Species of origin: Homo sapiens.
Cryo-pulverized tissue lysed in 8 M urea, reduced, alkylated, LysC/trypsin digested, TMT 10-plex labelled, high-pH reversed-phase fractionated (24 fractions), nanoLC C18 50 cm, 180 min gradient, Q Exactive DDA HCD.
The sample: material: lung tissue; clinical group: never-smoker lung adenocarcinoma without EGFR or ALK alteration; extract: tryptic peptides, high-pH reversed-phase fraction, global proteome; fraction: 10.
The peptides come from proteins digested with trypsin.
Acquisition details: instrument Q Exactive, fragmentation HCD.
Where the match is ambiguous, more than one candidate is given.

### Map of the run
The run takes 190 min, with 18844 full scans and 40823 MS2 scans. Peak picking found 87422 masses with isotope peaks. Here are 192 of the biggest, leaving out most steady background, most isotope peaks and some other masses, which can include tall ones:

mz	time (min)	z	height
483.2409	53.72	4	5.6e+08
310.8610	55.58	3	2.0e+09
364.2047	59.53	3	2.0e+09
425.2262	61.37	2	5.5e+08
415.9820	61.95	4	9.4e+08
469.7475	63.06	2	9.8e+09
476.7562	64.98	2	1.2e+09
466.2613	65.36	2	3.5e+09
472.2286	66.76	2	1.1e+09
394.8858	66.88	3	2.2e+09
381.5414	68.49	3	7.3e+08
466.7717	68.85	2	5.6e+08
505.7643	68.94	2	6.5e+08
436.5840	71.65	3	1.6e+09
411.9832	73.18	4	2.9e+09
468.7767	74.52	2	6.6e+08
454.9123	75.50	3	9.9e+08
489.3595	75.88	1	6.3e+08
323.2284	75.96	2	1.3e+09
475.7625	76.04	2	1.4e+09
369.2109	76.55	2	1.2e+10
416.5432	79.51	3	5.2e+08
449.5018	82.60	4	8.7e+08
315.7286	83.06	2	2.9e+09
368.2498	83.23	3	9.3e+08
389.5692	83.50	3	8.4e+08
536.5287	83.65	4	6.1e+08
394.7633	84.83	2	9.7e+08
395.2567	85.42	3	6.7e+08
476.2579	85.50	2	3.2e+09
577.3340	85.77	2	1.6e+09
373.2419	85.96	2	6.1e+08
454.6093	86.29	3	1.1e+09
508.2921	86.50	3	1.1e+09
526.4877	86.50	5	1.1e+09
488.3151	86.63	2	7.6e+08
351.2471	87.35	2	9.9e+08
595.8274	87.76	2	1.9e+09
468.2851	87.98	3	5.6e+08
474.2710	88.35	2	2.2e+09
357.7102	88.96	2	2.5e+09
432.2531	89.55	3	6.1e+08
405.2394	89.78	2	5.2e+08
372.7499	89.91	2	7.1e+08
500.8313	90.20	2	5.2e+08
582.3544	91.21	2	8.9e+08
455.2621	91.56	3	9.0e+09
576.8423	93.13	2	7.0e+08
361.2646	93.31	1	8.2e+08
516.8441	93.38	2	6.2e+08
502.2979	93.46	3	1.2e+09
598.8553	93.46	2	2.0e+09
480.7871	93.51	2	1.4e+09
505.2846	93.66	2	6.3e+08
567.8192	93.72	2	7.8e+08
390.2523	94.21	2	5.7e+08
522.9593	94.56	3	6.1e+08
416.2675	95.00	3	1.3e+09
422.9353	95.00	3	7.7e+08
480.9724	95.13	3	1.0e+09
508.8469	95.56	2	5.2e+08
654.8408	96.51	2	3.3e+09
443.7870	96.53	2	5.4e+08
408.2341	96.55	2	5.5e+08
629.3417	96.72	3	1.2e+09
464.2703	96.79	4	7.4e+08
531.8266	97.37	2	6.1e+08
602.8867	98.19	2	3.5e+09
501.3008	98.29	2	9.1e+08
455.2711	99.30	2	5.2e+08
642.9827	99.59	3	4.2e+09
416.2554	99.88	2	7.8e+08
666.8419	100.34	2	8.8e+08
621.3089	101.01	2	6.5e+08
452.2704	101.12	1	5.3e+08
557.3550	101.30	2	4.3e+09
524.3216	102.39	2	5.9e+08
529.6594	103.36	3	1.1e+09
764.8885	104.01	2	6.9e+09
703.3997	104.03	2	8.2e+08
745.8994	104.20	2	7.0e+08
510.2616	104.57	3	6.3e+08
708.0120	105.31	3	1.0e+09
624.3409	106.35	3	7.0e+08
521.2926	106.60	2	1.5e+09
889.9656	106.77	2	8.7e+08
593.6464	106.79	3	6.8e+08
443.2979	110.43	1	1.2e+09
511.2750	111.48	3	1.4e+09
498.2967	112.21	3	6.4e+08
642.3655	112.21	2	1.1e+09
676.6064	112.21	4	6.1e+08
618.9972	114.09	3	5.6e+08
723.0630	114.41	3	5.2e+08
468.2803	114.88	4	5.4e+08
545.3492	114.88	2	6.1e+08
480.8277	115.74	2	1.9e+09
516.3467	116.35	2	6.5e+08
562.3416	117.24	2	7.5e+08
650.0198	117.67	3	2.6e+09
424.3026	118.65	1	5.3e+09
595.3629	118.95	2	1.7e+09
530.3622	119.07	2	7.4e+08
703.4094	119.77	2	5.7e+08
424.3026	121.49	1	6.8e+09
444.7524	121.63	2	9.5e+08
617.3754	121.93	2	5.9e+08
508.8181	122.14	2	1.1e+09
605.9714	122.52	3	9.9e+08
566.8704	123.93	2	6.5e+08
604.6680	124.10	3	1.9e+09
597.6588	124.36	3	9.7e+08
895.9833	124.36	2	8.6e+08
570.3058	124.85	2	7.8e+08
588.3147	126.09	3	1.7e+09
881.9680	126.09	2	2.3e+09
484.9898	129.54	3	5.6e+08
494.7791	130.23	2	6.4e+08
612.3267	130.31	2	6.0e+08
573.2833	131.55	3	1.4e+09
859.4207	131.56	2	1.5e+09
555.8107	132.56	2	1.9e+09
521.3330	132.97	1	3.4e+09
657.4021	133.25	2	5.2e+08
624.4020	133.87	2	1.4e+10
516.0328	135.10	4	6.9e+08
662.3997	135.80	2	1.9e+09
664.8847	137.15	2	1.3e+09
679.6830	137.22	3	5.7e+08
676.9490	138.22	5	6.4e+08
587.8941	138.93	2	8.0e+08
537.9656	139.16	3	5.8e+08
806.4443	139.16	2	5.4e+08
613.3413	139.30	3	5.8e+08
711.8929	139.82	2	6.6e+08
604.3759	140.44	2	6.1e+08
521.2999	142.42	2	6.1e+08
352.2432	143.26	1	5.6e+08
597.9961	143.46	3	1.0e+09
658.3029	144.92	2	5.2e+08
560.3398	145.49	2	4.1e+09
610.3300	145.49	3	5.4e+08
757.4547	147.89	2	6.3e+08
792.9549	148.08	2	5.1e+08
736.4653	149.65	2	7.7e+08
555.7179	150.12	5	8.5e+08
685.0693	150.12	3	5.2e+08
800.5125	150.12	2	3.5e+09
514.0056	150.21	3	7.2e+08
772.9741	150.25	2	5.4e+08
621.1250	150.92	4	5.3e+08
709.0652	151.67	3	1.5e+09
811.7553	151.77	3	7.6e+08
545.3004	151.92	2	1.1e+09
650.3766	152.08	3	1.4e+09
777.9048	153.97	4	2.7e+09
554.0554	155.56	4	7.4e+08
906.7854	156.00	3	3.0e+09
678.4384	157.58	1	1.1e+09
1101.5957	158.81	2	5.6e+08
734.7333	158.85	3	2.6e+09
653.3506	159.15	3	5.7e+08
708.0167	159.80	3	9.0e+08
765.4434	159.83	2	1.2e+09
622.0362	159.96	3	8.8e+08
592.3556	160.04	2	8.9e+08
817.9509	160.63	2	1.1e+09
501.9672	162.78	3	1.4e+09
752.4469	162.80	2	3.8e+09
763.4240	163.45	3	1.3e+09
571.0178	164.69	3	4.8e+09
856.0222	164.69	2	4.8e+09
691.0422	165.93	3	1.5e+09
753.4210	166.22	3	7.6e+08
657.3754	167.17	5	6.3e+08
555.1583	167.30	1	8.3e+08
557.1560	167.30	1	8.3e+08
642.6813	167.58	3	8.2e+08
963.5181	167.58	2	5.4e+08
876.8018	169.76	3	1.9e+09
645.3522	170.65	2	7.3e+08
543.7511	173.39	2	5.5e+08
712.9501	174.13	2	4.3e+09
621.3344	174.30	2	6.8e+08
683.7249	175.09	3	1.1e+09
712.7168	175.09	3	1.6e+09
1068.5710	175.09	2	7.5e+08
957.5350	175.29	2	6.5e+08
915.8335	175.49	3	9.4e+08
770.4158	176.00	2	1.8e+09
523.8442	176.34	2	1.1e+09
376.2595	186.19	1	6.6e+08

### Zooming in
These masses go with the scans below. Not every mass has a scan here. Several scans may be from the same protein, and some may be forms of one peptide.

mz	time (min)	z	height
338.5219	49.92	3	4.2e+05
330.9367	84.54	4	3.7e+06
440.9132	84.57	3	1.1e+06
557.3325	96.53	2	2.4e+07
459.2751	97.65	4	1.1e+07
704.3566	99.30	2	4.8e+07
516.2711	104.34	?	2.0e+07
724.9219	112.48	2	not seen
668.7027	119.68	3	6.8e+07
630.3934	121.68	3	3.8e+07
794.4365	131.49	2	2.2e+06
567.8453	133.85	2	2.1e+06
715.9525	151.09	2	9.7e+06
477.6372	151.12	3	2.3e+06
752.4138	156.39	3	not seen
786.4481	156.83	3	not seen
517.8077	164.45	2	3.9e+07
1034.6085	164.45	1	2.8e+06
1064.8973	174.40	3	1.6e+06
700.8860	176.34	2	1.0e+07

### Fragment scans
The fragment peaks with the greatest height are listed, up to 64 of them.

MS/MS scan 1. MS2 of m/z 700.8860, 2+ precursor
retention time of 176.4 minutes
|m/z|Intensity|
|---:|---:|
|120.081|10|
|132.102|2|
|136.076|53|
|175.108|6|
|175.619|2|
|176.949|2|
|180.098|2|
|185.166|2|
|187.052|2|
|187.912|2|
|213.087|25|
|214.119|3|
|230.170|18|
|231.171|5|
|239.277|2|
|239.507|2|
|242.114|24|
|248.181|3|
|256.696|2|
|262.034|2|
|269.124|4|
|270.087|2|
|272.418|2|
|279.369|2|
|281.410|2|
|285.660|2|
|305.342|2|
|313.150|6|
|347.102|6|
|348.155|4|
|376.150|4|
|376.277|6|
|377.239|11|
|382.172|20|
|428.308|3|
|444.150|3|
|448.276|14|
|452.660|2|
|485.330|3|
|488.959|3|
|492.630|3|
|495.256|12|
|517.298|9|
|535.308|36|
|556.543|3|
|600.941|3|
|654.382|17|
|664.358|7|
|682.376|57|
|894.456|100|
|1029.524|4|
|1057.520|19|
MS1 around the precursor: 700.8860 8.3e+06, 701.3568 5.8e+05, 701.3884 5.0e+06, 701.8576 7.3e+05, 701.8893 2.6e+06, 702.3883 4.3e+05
Candidate: (+229.16)-FASFPDYLVI
Confidence: 99%
Fragment ions: {"894.46": "b6+", "682.38": "b4+", "136.08": "immonium Y", "535.31": "b3+", "213.09": "internal PD", "1057.52": "b7+", "230.17": "whole tag", "654.38": "a4+", "448.28": "b2+", "377.24": "b1+", "120.08": "immonium F", "517.30": "b3-H2O+", "231.17": "y2+", "376.15": "internal PDY", "1029.52": "a7+", "132.10": "y1+"}

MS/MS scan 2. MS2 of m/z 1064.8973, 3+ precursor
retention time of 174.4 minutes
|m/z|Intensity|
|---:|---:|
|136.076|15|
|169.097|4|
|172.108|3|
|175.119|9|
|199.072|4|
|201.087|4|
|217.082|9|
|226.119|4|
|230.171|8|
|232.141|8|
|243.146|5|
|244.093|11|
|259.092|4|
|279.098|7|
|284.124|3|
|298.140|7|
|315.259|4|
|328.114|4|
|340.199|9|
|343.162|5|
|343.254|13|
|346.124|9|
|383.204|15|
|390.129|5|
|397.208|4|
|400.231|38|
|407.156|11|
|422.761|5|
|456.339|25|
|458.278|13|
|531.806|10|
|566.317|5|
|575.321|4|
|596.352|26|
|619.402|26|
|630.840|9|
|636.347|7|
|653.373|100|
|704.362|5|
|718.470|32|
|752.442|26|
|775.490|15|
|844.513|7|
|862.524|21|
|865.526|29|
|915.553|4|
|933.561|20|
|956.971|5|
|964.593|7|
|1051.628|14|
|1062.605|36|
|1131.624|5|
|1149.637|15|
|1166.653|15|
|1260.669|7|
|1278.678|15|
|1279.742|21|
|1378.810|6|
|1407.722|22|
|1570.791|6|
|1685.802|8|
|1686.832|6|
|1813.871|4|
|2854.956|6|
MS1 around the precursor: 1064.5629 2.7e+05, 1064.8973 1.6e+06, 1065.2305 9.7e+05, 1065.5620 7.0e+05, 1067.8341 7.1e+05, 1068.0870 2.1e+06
Candidate: (+229.16)-IIYVGSAESEEYDQVLDSVLVGPVPAGR isolated at M+1
Confidence: 90%
Fragment ions: {"653.37": "y7+", "400.23": "y4+", "1062.61": "b8+", "718.47": "b4+", "865.53": "y9+", "596.35": "y6+", "619.40": "b3+", "752.44": "y8+", "456.34": "b2+", "1407.72": "b11+", "1279.74": "y13+", "862.52": "b6+", "933.56": "b7+", "383.20": "y4-NH3+", "1278.68": "b10+", "136.08": "immonium Y", "1149.64": "b9+", "1166.65": "y12+", "775.49": "b5+", "1051.63": "y11+", "343.25": "b1+", "407.16": "internal YDQ", "244.09": "internal DQ", "217.08": "internal ES", "346.12": "internal ESE", "175.12": "y1+", "232.14": "y2+", "230.17": "whole tag", "1685.80": "b13+", "1260.67": "b10-H2O+", "964.59": "y10+", "279.10": "internal YD", "844.51": "b6-H2O+", "636.35": "y7-NH3+", "1570.79": "b12+", "1378.81": "y14+", "1131.62": "b9-H2O+", "343.16": "internal DQV", "915.55": "b7-H2O+", "259.09": "internal EE", "169.10": "internal PA", "315.26": "a1+", "201.09": "internal AE", "199.07": "internal ES-H2O", "1813.87": "b14+", "575.32": "y12-NH3++", "226.12": "internal PAG", "328.11": "internal ESE-H2O"}

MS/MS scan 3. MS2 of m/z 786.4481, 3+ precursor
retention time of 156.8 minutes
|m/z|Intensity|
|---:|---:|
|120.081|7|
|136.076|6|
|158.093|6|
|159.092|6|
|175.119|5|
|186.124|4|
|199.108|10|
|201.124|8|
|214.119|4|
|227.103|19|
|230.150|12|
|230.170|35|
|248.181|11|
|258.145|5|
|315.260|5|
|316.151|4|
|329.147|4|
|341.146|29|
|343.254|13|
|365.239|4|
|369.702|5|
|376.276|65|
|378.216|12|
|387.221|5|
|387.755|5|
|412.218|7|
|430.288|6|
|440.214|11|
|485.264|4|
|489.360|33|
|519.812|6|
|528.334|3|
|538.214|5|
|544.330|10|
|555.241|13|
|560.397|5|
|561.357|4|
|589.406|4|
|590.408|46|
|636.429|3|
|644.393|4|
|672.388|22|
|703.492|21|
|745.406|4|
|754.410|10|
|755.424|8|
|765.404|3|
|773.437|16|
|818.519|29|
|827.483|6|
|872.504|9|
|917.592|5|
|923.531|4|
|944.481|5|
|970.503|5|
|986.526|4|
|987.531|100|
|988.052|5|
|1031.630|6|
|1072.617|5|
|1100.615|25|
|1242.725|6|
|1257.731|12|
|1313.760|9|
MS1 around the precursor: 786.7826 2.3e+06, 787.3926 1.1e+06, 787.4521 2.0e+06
Candidate: (+229.16)-LSNQTVDIPENVDITLK(+229.16)
Confidence: 99%
Fragment ions: {"987.53": "b7+", "376.28": "y1+", "590.41": "y3+", "230.17": "whole tag", "489.36": "y2+", "818.52": "y5+", "341.15": "internal PEN", "1100.62": "b8+", "672.39": "b4+", "703.49": "y4+", "227.10": "internal PE", "773.44": "b5+", "555.24": "internal PENVD", "343.25": "b1+", "1257.73": "y9+", "440.21": "internal PENV", "544.33": "b3+", "199.11": "internal PE-CO", "872.50": "b6+", "755.42": "b5-H2O+", "201.12": "internal TV", "430.29": "b2+", "1031.63": "y7+", "917.59": "y6+", "1072.62": "a8+", "315.26": "a1+", "970.50": "b7-NH3+", "329.15": "internal NVD", "644.39": "a4+", "214.12": "internal NV", "186.12": "internal NV-CO", "316.15": "internal TVD"}

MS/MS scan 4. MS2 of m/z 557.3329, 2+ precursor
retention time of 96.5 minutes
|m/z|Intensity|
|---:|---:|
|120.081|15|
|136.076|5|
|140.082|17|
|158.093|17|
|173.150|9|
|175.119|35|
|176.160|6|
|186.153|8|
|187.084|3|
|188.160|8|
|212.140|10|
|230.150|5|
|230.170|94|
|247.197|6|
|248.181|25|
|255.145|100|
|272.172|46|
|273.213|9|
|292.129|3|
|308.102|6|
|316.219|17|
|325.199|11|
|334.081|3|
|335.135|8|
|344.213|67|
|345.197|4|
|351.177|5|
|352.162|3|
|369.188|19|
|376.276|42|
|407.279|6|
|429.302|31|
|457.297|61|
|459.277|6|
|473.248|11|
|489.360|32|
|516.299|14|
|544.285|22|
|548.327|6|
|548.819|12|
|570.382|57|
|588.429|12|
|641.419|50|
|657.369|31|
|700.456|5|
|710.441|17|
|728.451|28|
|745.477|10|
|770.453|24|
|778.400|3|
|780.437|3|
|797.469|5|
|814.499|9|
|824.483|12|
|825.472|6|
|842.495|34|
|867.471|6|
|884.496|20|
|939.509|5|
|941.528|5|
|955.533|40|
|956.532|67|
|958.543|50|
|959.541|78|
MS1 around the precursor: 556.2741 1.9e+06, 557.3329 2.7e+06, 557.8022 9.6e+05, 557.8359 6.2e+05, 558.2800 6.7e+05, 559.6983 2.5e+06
Candidate: (+229.16)-NILASNPR
Confidence: 99%
Fragment ions: {"255.15": "y2-NH3+", "230.17": "whole tag", "344.21": "b1+", "457.30": "b2+", "570.38": "b3+", "641.42": "b4+", "272.17": "y2+", "175.12": "y1+", "842.50": "b6+", "429.30": "a2+", "657.37": "y6+", "728.45": "b5+", "770.45": "y7+", "544.29": "y5+", "369.19": "y3-NH3+", "158.09": "y1-NH3+", "710.44": "b5-H2O+", "316.22": "a1+", "548.82": "precursor-NH3++", "824.48": "b6-H2O+", "473.25": "y4+", "814.50": "a6+", "825.47": "b6-NH3+", "548.33": "precursor-H2O++", "700.46": "a5+"}

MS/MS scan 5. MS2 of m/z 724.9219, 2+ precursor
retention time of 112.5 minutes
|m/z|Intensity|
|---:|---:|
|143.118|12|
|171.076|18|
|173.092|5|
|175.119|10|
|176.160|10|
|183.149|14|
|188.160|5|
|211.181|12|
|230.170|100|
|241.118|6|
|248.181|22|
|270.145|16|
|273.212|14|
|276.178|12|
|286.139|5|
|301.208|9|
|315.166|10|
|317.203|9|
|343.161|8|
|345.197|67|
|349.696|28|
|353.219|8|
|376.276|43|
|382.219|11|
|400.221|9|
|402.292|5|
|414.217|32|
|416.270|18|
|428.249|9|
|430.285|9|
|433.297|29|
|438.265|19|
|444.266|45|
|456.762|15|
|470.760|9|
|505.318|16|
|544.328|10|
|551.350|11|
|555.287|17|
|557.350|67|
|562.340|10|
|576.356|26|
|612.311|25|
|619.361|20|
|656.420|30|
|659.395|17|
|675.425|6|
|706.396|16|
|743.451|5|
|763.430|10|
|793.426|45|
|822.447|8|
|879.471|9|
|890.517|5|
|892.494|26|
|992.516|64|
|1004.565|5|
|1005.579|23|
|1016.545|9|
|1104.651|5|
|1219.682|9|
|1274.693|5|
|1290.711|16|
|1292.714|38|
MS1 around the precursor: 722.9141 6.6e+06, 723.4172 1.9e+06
Candidate: (+229.16)-DVLVSSGEGK(+229.16)
Confidence: 99%
Fragment ions: {"230.17": "whole tag", "345.20": "b1+", "557.35": "b3+", "793.43": "y6+", "444.27": "b2+", "376.28": "y1+", "656.42": "b4+", "433.30": "y2+", "892.49": "y7+", "1005.58": "y8+", "619.36": "y4+", "416.27": "a2+", "706.40": "y5+", "544.33": "y3-H2O+", "562.34": "y3+", "317.20": "a1+", "1016.55": "b8+", "1104.65": "y9+", "743.45": "b5+"}

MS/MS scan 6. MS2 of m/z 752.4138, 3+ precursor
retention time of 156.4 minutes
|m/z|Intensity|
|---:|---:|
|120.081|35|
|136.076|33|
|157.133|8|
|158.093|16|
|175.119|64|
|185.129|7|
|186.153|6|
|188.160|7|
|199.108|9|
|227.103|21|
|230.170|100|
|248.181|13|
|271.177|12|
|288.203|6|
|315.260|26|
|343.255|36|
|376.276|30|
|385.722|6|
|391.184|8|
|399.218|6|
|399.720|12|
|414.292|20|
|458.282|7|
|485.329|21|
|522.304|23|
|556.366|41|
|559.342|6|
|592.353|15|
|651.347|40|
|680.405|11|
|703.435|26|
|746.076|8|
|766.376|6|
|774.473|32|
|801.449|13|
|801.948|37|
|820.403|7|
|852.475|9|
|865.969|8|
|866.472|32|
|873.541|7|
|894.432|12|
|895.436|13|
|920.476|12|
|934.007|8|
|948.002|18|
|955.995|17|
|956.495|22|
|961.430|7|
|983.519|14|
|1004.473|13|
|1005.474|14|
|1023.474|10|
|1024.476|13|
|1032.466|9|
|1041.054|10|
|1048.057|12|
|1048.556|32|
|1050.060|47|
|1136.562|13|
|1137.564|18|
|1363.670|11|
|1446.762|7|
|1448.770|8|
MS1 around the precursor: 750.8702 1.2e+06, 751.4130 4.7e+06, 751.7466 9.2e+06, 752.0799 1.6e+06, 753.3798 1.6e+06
Candidate: (+229.16)-LAAAFAVSRLEQDEYALR isolated at M+3
Confidence: 99%
Fragment ions: {"230.17": "whole tag", "175.12": "y1+", "556.37": "b4+", "651.35": "y5+", "801.95": "b13++ isotope", "343.26": "b1+", "120.08": "immonium F", "136.08": "immonium Y", "774.47": "b6+", "866.47": "b14++ isotope", "315.26": "a1+", "703.44": "b5+", "522.30": "y4+", "485.33": "b3+", "414.29": "b2+", "1137.56": "y9+ isotope", "158.09": "y1-NH3+", "1005.47": "y8-H2O+", "1136.56": "y9+", "895.44": "y7+ isotope", "801.45": "b13++", "1024.48": "y8+ isotope", "894.43": "y7+", "271.18": "y2-NH3+", "1023.47": "y8+", "865.97": "b14++", "157.13": "internal AL-CO", "185.13": "internal AL", "873.54": "b7+", "766.38": "y6+", "288.20": "y2+"}

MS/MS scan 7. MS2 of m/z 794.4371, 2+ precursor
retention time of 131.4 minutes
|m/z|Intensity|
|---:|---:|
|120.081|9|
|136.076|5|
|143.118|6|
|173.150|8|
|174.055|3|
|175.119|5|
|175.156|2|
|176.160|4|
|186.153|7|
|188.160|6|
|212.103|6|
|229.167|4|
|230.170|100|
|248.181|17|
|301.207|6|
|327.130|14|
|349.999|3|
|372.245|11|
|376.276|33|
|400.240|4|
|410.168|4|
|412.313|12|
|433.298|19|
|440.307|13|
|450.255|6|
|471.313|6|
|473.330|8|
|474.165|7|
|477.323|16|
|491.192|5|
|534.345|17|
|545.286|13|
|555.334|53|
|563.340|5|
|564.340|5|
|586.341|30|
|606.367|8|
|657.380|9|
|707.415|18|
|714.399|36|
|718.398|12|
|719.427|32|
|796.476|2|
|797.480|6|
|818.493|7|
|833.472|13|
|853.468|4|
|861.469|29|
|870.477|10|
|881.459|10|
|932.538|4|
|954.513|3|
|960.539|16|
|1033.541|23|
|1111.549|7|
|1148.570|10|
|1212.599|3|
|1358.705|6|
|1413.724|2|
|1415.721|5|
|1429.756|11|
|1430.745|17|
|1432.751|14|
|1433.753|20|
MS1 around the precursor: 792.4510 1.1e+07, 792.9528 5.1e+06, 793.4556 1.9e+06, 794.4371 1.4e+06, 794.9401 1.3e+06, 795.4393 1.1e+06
Candidate: (+229.16)-PIDYYTETK(+229.16)
Confidence: 99%
Fragment ions: {"230.17": "whole tag", "555.33": "b3+", "376.28": "y1+", "1033.54": "y6+", "707.42": "y4+", "477.32": "y2+", "440.31": "b2+", "718.40": "b4+", "412.31": "a2+", "870.48": "y5+", "881.46": "b5+", "1148.57": "y7+", "606.37": "y3+", "1111.55": "b7+", "136.08": "immonium Y", "853.47": "a5+", "1212.60": "b8+"}

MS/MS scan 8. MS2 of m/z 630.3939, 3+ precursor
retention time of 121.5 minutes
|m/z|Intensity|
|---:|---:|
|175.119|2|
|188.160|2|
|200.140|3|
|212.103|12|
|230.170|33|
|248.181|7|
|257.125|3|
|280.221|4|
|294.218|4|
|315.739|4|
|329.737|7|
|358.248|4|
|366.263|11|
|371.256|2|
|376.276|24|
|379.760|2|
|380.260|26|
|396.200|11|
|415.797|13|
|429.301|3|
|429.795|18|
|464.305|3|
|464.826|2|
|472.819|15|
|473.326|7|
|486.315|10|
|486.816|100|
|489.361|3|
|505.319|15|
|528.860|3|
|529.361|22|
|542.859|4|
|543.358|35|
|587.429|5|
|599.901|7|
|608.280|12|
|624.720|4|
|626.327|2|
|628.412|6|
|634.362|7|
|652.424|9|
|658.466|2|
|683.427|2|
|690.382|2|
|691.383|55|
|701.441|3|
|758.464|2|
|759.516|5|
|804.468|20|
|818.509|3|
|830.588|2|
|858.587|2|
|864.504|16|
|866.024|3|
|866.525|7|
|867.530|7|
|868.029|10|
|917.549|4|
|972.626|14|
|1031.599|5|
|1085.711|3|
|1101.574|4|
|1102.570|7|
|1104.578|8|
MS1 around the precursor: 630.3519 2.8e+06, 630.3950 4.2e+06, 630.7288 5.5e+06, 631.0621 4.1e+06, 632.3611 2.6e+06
Candidate: (+229.16)-K(+229.16)ATVNLLGEEK(+229.16)
Confidence: 99%
Fragment ions: {"486.82": "b5++", "691.38": "y4+", "543.36": "b6++", "230.17": "whole tag", "380.26": "b3++", "376.28": "y1+", "804.47": "y5+", "429.80": "b4++", "505.32": "y2+", "972.63": "b5+", "599.90": "b7++", "634.36": "y3+", "329.74": "b2++", "628.41": "b8++", "759.52": "b3+", "587.43": "b1+", "1031.60": "y7+", "917.55": "y6+", "294.22": "b1++", "624.72": "precursor-NH3+++", "1085.71": "b6+", "858.59": "b4+", "371.26": "b3-H2O++", "830.59": "a4+", "658.47": "b2+"}

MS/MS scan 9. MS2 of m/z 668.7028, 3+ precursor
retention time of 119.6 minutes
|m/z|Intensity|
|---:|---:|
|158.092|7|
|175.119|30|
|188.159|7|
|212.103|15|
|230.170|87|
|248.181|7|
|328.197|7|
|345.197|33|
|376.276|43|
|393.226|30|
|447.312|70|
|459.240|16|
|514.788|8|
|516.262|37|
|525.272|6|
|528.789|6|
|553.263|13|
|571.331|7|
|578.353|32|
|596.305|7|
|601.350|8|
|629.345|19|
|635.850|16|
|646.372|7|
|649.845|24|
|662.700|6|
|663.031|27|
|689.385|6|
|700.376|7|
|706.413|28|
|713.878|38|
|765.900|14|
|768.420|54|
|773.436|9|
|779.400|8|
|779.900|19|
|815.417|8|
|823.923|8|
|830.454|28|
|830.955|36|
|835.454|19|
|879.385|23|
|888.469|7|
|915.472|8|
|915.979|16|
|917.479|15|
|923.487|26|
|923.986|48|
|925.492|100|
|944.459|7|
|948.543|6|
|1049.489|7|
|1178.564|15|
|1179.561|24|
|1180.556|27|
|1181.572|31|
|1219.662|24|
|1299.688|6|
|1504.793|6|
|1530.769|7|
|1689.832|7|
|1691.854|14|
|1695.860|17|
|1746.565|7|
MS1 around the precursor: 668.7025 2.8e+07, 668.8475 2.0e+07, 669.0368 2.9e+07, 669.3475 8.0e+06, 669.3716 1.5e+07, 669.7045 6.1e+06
Candidate: (+229.16)-DNGIRPSSLEQMAK(+229.16)
Confidence: 99%
Fragment ions: {"230.17": "whole tag", "447.31": "y2+", "768.42": "b5-NH3+", "376.28": "y1+", "713.88": "b11++", "516.26": "b3+", "830.96": "y13++ isotope", "345.20": "b1+", "578.35": "y3+", "393.23": "b5++", "830.45": "y13++", "706.41": "y4+", "663.03": "precursor-NH3+++", "649.85": "b10++", "1219.66": "y9+", "629.35": "b4+", "835.45": "y5+", "459.24": "b2+", "773.44": "y12++", "601.35": "a4+", "779.40": "b12++", "662.70": "precursor-H2O+++", "689.39": "y4-NH3+", "948.54": "y6+", "528.79": "b8++"}

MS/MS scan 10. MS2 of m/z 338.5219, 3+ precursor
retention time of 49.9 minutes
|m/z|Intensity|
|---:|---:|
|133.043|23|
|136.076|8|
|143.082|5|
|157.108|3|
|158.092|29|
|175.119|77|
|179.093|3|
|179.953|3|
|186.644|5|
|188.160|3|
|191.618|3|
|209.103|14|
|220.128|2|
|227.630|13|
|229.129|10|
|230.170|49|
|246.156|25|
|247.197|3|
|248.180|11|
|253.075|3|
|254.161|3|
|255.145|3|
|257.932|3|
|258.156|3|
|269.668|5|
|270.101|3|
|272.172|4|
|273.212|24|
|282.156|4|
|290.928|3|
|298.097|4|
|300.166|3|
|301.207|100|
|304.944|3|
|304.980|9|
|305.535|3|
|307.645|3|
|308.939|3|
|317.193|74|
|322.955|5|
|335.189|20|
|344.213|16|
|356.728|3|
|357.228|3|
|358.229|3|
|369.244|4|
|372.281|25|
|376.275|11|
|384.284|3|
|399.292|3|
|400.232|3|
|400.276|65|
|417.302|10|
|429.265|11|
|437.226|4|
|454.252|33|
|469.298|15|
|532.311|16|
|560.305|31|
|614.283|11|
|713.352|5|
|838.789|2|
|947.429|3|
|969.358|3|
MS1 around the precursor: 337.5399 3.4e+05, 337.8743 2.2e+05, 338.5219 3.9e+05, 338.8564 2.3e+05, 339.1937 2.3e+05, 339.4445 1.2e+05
Candidate: (+229.16)-AVC(+57.02)HAAR
Confidence: 99%
Fragment ions: {"301.21": "b1+", "175.12": "y1+", "317.19": "y3+", "400.28": "b2+", "230.17": "whole tag", "454.25": "y4+", "560.31": "b3+", "158.09": "y1-NH3+", "372.28": "a2+", "246.16": "y2+", "273.21": "a1+", "133.04": "immonium C(cam)", "532.31": "a3+", "209.10": "internal HA", "227.63": "y4++", "614.28": "y5+", "229.13": "y2-NH3+", "143.08": "internal AA", "713.35": "y6+", "298.10": "internal C(+57.02)H", "437.23": "y4-NH3+", "307.65": "y5++", "157.11": "y1-H2O+", "300.17": "y3-NH3+", "270.10": "internal C(+57.02)H-CO"}

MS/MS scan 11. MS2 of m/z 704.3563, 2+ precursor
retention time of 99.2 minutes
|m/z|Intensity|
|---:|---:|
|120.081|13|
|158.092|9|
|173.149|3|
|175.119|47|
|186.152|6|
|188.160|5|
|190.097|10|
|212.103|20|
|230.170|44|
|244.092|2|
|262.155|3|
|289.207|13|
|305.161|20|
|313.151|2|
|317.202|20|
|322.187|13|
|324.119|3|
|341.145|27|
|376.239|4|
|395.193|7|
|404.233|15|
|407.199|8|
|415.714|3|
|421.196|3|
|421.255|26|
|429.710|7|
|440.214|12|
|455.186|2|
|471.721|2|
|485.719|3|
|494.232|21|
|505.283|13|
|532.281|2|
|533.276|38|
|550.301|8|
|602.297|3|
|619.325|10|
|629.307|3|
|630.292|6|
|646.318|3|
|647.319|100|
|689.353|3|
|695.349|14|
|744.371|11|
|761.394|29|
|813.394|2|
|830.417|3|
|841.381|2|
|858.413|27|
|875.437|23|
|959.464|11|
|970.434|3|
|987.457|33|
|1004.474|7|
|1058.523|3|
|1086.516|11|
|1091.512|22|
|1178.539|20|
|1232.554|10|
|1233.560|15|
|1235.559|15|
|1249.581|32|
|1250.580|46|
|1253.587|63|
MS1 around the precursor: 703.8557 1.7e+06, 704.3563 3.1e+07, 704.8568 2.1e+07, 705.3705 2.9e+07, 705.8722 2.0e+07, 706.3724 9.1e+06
Candidate: (+229.16)-SSENPNEVFR
Confidence: 99%
Fragment ions: {"647.32": "b4+", "175.12": "y1+", "230.17": "whole tag", "533.28": "b3+", "987.46": "b7+", "761.39": "y6+", "341.15": "internal ENP", "858.41": "b6+", "421.26": "y3+", "875.44": "y7+", "1091.51": "y9+", "494.23": "y8-NH3++", "305.16": "y2-NH3+", "212.10": "internal NP", "317.20": "b1+", "404.23": "b2+", "695.35": "precursor-H2O++", "289.21": "a1+", "505.28": "a3+", "322.19": "y2+", "120.08": "immonium F", "440.21": "internal PNEV", "1086.52": "b8+", "959.46": "a7+", "744.37": "b5+", "619.33": "a4+", "158.09": "y1-NH3+", "550.30": "y4+", "429.71": "y7-NH3++", "1004.47": "y8+", "630.29": "b4-NH3+", "376.24": "a2+", "629.31": "b4-H2O+", "970.43": "b7-NH3+", "830.42": "a6+", "1058.52": "a8+", "244.09": "internal EN", "841.38": "b6-NH3+", "455.19": "internal ENPN"}

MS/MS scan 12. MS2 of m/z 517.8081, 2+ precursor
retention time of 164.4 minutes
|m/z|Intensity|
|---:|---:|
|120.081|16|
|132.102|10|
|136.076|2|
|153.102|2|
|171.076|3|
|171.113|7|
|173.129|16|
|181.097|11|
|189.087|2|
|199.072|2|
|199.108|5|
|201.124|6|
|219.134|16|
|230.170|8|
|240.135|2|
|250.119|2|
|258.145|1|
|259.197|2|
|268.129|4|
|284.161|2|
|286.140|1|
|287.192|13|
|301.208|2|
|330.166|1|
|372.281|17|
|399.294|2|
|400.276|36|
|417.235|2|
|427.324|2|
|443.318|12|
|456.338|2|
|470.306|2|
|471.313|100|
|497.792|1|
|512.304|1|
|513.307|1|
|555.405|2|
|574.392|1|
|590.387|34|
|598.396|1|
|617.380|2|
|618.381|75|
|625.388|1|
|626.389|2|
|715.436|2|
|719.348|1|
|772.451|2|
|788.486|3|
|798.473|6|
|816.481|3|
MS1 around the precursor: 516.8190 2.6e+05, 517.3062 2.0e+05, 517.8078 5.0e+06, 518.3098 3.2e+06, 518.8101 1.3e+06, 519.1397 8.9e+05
Candidate: (+229.16)-GIAFPTSI
Confidence: 99%
Fragment ions: {"471.31": "b3+", "618.38": "b4+", "400.28": "b2+", "590.39": "a4+", "372.28": "a2+", "219.13": "y2+", "120.08": "immonium F", "287.19": "b1+", "443.32": "a3+", "181.10": "internal PT-H2O", "132.10": "y1+", "230.17": "whole tag", "171.11": "internal PT-CO", "201.12": "y2-H2O+", "798.47": "b6-H2O+", "199.11": "internal PT", "268.13": "internal PTS-H2O", "816.48": "b6+", "171.08": "internal TS-H2O", "788.49": "a6+", "715.44": "b5+", "189.09": "internal TS", "417.24": "y4+", "259.20": "a1+", "286.14": "internal PTS"}

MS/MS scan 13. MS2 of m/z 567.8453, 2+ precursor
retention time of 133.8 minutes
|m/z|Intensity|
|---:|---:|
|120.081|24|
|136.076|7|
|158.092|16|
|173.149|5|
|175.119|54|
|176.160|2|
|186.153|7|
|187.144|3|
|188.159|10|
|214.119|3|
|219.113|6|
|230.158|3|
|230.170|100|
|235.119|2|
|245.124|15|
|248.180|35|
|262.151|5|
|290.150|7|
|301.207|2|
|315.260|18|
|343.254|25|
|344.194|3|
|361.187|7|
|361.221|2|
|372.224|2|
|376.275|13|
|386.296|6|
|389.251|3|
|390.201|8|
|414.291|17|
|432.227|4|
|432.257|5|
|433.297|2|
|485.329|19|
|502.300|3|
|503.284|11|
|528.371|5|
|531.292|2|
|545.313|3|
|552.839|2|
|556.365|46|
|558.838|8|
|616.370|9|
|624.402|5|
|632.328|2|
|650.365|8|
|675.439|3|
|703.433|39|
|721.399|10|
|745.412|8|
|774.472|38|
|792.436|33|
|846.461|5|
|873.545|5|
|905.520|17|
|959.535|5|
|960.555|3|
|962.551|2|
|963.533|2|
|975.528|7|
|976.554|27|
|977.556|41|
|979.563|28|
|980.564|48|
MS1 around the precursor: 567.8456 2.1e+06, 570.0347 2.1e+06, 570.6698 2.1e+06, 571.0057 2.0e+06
Candidate: (+229.16)-LAAAFAVSR
Confidence: 99%
Fragment ions: {"230.17": "whole tag", "175.12": "y1+", "556.37": "b4+", "703.43": "b5+", "774.47": "b6+", "792.44": "y8+", "343.25": "b1+", "120.08": "immonium F", "485.33": "b3+", "315.26": "a1+", "414.29": "b2+", "158.09": "y1-NH3+", "245.12": "y2-NH3+", "721.40": "y7+", "558.84": "precursor-H2O++", "650.37": "y6+", "290.15": "internal AAF", "361.19": "internal AAAF", "386.30": "a2+", "219.11": "internal AF", "528.37": "a4+", "262.15": "y2+", "432.26": "y4+", "873.55": "b7+", "344.19": "y3-NH3+", "675.44": "a5+", "214.12": "internal AAA", "361.22": "y3+"}

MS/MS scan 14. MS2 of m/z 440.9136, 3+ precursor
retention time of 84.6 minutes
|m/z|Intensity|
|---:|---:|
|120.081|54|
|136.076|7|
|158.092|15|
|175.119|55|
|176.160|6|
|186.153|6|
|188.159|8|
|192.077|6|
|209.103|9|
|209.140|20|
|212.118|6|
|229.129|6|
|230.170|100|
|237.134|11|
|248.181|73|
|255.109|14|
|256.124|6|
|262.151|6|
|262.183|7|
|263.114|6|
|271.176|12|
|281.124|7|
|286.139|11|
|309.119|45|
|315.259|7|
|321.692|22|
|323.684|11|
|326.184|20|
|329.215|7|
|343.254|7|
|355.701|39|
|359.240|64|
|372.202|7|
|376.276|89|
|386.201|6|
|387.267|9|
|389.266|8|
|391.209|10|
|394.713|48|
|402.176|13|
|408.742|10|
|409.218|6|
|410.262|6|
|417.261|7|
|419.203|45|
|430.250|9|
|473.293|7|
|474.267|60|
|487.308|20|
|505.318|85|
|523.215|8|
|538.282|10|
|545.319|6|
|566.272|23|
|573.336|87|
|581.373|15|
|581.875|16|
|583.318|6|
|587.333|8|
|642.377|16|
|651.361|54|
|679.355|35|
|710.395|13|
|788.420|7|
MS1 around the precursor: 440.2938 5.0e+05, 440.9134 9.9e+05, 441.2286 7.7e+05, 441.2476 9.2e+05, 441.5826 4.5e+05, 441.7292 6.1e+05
Candidate: FDRFLHEK(+229.16)
Confidence: 99%
Fragment ions: {"230.17": "whole tag", "376.28": "y1+", "505.32": "y2+", "120.08": "immonium F", "651.36": "a5+", "419.20": "b3+", "679.36": "b5+", "566.27": "b4+", "321.69": "y3++", "487.31": "y2-H2O+", "642.38": "y3+", "402.18": "b3-NH3+", "391.21": "a3+", "587.33": "y7++", "417.26": "internal RFL"}

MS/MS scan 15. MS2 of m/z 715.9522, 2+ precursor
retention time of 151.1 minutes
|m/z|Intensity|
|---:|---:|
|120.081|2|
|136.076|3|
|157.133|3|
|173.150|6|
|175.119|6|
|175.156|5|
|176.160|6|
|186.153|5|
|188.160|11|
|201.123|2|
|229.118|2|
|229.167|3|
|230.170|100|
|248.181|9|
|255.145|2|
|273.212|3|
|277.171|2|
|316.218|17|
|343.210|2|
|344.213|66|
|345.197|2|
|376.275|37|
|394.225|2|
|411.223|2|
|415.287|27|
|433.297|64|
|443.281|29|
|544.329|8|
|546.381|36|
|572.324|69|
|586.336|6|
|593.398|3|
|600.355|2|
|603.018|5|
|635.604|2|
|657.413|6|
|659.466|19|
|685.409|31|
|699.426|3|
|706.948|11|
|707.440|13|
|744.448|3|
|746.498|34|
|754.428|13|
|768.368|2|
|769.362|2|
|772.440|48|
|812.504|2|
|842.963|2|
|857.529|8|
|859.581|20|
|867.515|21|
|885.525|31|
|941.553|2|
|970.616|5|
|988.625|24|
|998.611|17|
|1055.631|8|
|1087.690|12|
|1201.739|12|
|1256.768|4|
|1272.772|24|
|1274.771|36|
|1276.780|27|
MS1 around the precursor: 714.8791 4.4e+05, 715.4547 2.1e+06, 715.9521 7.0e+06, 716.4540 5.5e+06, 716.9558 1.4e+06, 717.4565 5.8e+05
Candidate: (+229.16)-NVELSLLGK(+229.16)
Confidence: 99%
Fragment ions: {"230.17": "whole tag", "572.32": "b3+", "344.21": "b1+", "433.30": "y2+", "772.44": "b5+", "376.28": "y1+", "546.38": "y3+", "746.50": "y5+", "885.53": "b6+", "685.41": "b4+", "443.28": "b2+", "415.29": "a2+", "988.63": "y7+", "867.52": "b6-H2O+", "859.58": "y6+", "659.47": "y4+", "998.61": "b7+", "316.22": "a1+", "754.43": "b5-H2O+", "707.44": "precursor-NH3++", "1087.69": "y8+", "706.95": "precursor-H2O++", "1055.63": "b8+", "857.53": "a6+", "544.33": "a3+", "657.41": "a4+", "970.62": "y7-H2O+", "744.45": "a5+", "201.12": "internal LS", "229.12": "internal VE"}

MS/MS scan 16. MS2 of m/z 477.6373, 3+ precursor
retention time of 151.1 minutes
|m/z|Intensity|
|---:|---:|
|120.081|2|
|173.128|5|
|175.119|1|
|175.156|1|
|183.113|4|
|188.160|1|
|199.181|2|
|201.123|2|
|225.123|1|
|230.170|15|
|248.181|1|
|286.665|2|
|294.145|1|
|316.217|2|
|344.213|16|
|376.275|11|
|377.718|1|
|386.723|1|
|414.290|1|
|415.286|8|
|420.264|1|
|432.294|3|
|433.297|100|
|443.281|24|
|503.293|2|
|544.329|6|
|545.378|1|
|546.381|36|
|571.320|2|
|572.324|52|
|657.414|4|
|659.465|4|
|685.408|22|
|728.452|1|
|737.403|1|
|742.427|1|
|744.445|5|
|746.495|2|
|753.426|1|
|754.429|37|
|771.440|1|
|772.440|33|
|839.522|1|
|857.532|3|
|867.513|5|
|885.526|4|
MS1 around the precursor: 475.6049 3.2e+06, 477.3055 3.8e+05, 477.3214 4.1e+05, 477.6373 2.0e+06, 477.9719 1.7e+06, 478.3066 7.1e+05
Same neutral mass as scan 15, in a different charge state and at about the same time. The peaks in common include that scan's b4+, b5+, b6+, y1+, y2+, y3+, y4+ and y5+.
Candidate: (+229.16)-NVELSLLGK(+229.16)
Confidence: 99%
Fragment ions: {"433.30": "y2+", "572.32": "b3+", "754.43": "b5-H2O+", "546.38": "y3+", "772.44": "b5+", "443.28": "b2+", "685.41": "b4+", "344.21": "b1+", "230.17": "whole tag", "376.28": "y1+", "415.29": "a2+", "544.33": "a3+", "867.51": "b6-H2O+", "744.45": "a5+", "173.13": "internal LS-CO", "659.47": "y4+", "885.53": "b6+", "183.11": "internal LS-H2O", "657.41": "a4+", "857.53": "a6+", "316.22": "a1+", "201.12": "internal LS", "746.50": "y5+"}

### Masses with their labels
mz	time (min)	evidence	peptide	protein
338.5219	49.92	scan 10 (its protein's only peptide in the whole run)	(+229.16)-AVC(+57.02)HAAR	TOE1 (rests on one peptide)
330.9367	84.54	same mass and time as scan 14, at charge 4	FDRFLHEK(+229.16)	REEP5
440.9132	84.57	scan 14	FDRFLHEK(+229.16)	REEP5
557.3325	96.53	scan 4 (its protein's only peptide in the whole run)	(+229.16)-NILASNPR	ASF1B (or a close relative) (rests on one peptide)
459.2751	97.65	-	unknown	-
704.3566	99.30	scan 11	(+229.16)-SSENPNEVFR	USP5
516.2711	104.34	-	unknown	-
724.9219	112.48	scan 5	(+229.16)-DVLVSSGEGK(+229.16)	PA2G4
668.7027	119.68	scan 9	(+229.16)-DNGIRPSSLEQMAK(+229.16)	HADHB
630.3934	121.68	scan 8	(+229.16)-K(+229.16)ATVNLLGEEK(+229.16)	REEP5
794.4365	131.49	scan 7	(+229.16)-PIDYYTETK(+229.16)	NSDHL
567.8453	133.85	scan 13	(+229.16)-LAAAFAVSR	HADHB
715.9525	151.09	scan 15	(+229.16)-NVELSLLGK(+229.16)	RPL9
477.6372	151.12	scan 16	(+229.16)-NVELSLLGK(+229.16)	RPL9
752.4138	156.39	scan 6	(+229.16)-LAAAFAVSRLEQDEYALR isolated at M+3	HADHB
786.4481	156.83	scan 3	(+229.16)-LSNQTVDIPENVDITLK(+229.16)	RPL9
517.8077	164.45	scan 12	(+229.16)-GIAFPTSI	PA2G4
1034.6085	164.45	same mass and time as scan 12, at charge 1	(+229.16)-GIAFPTSI	PA2G4
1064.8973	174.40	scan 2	(+229.16)-IIYVGSAESEEYDQVLDSVLVGPVPAGR isolated at M+1	-
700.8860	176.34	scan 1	(+229.16)-FASFPDYLVI	USP5

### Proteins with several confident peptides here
- Scans 1 and 11: 2 peptides of Ubiquitin carboxyl-terminal hydrolase 5 (USP5, P45974). These scans cover residues 453-462 and 562-571 of its 858 residues.
- Scans 3, 15 and 16: 2 peptides of Large ribosomal subunit protein uL6 (RPL9, P32969). These scans cover residues 5-21 and 42-50 of its 192 residues.
- Scans 5 and 12: 2 peptides of Proliferation-associated protein 2G4 (PA2G4, Q9UQ80). These scans cover residues 73-80 and 227-236 of its 394 residues.
- Scans 6, 9 and 13: 3 peptides of Trifunctional enzyme subunit beta, mitochondrial (HADHB, P55084). These scans cover residues 230-247 and 278-291 of its 474 residues.
- Scans 8 and 14: 2 peptides of Receptor expression-enhancing protein 5 (REEP5, Q00765). These scans cover residues 9-16 and 176-186 of its 189 residues.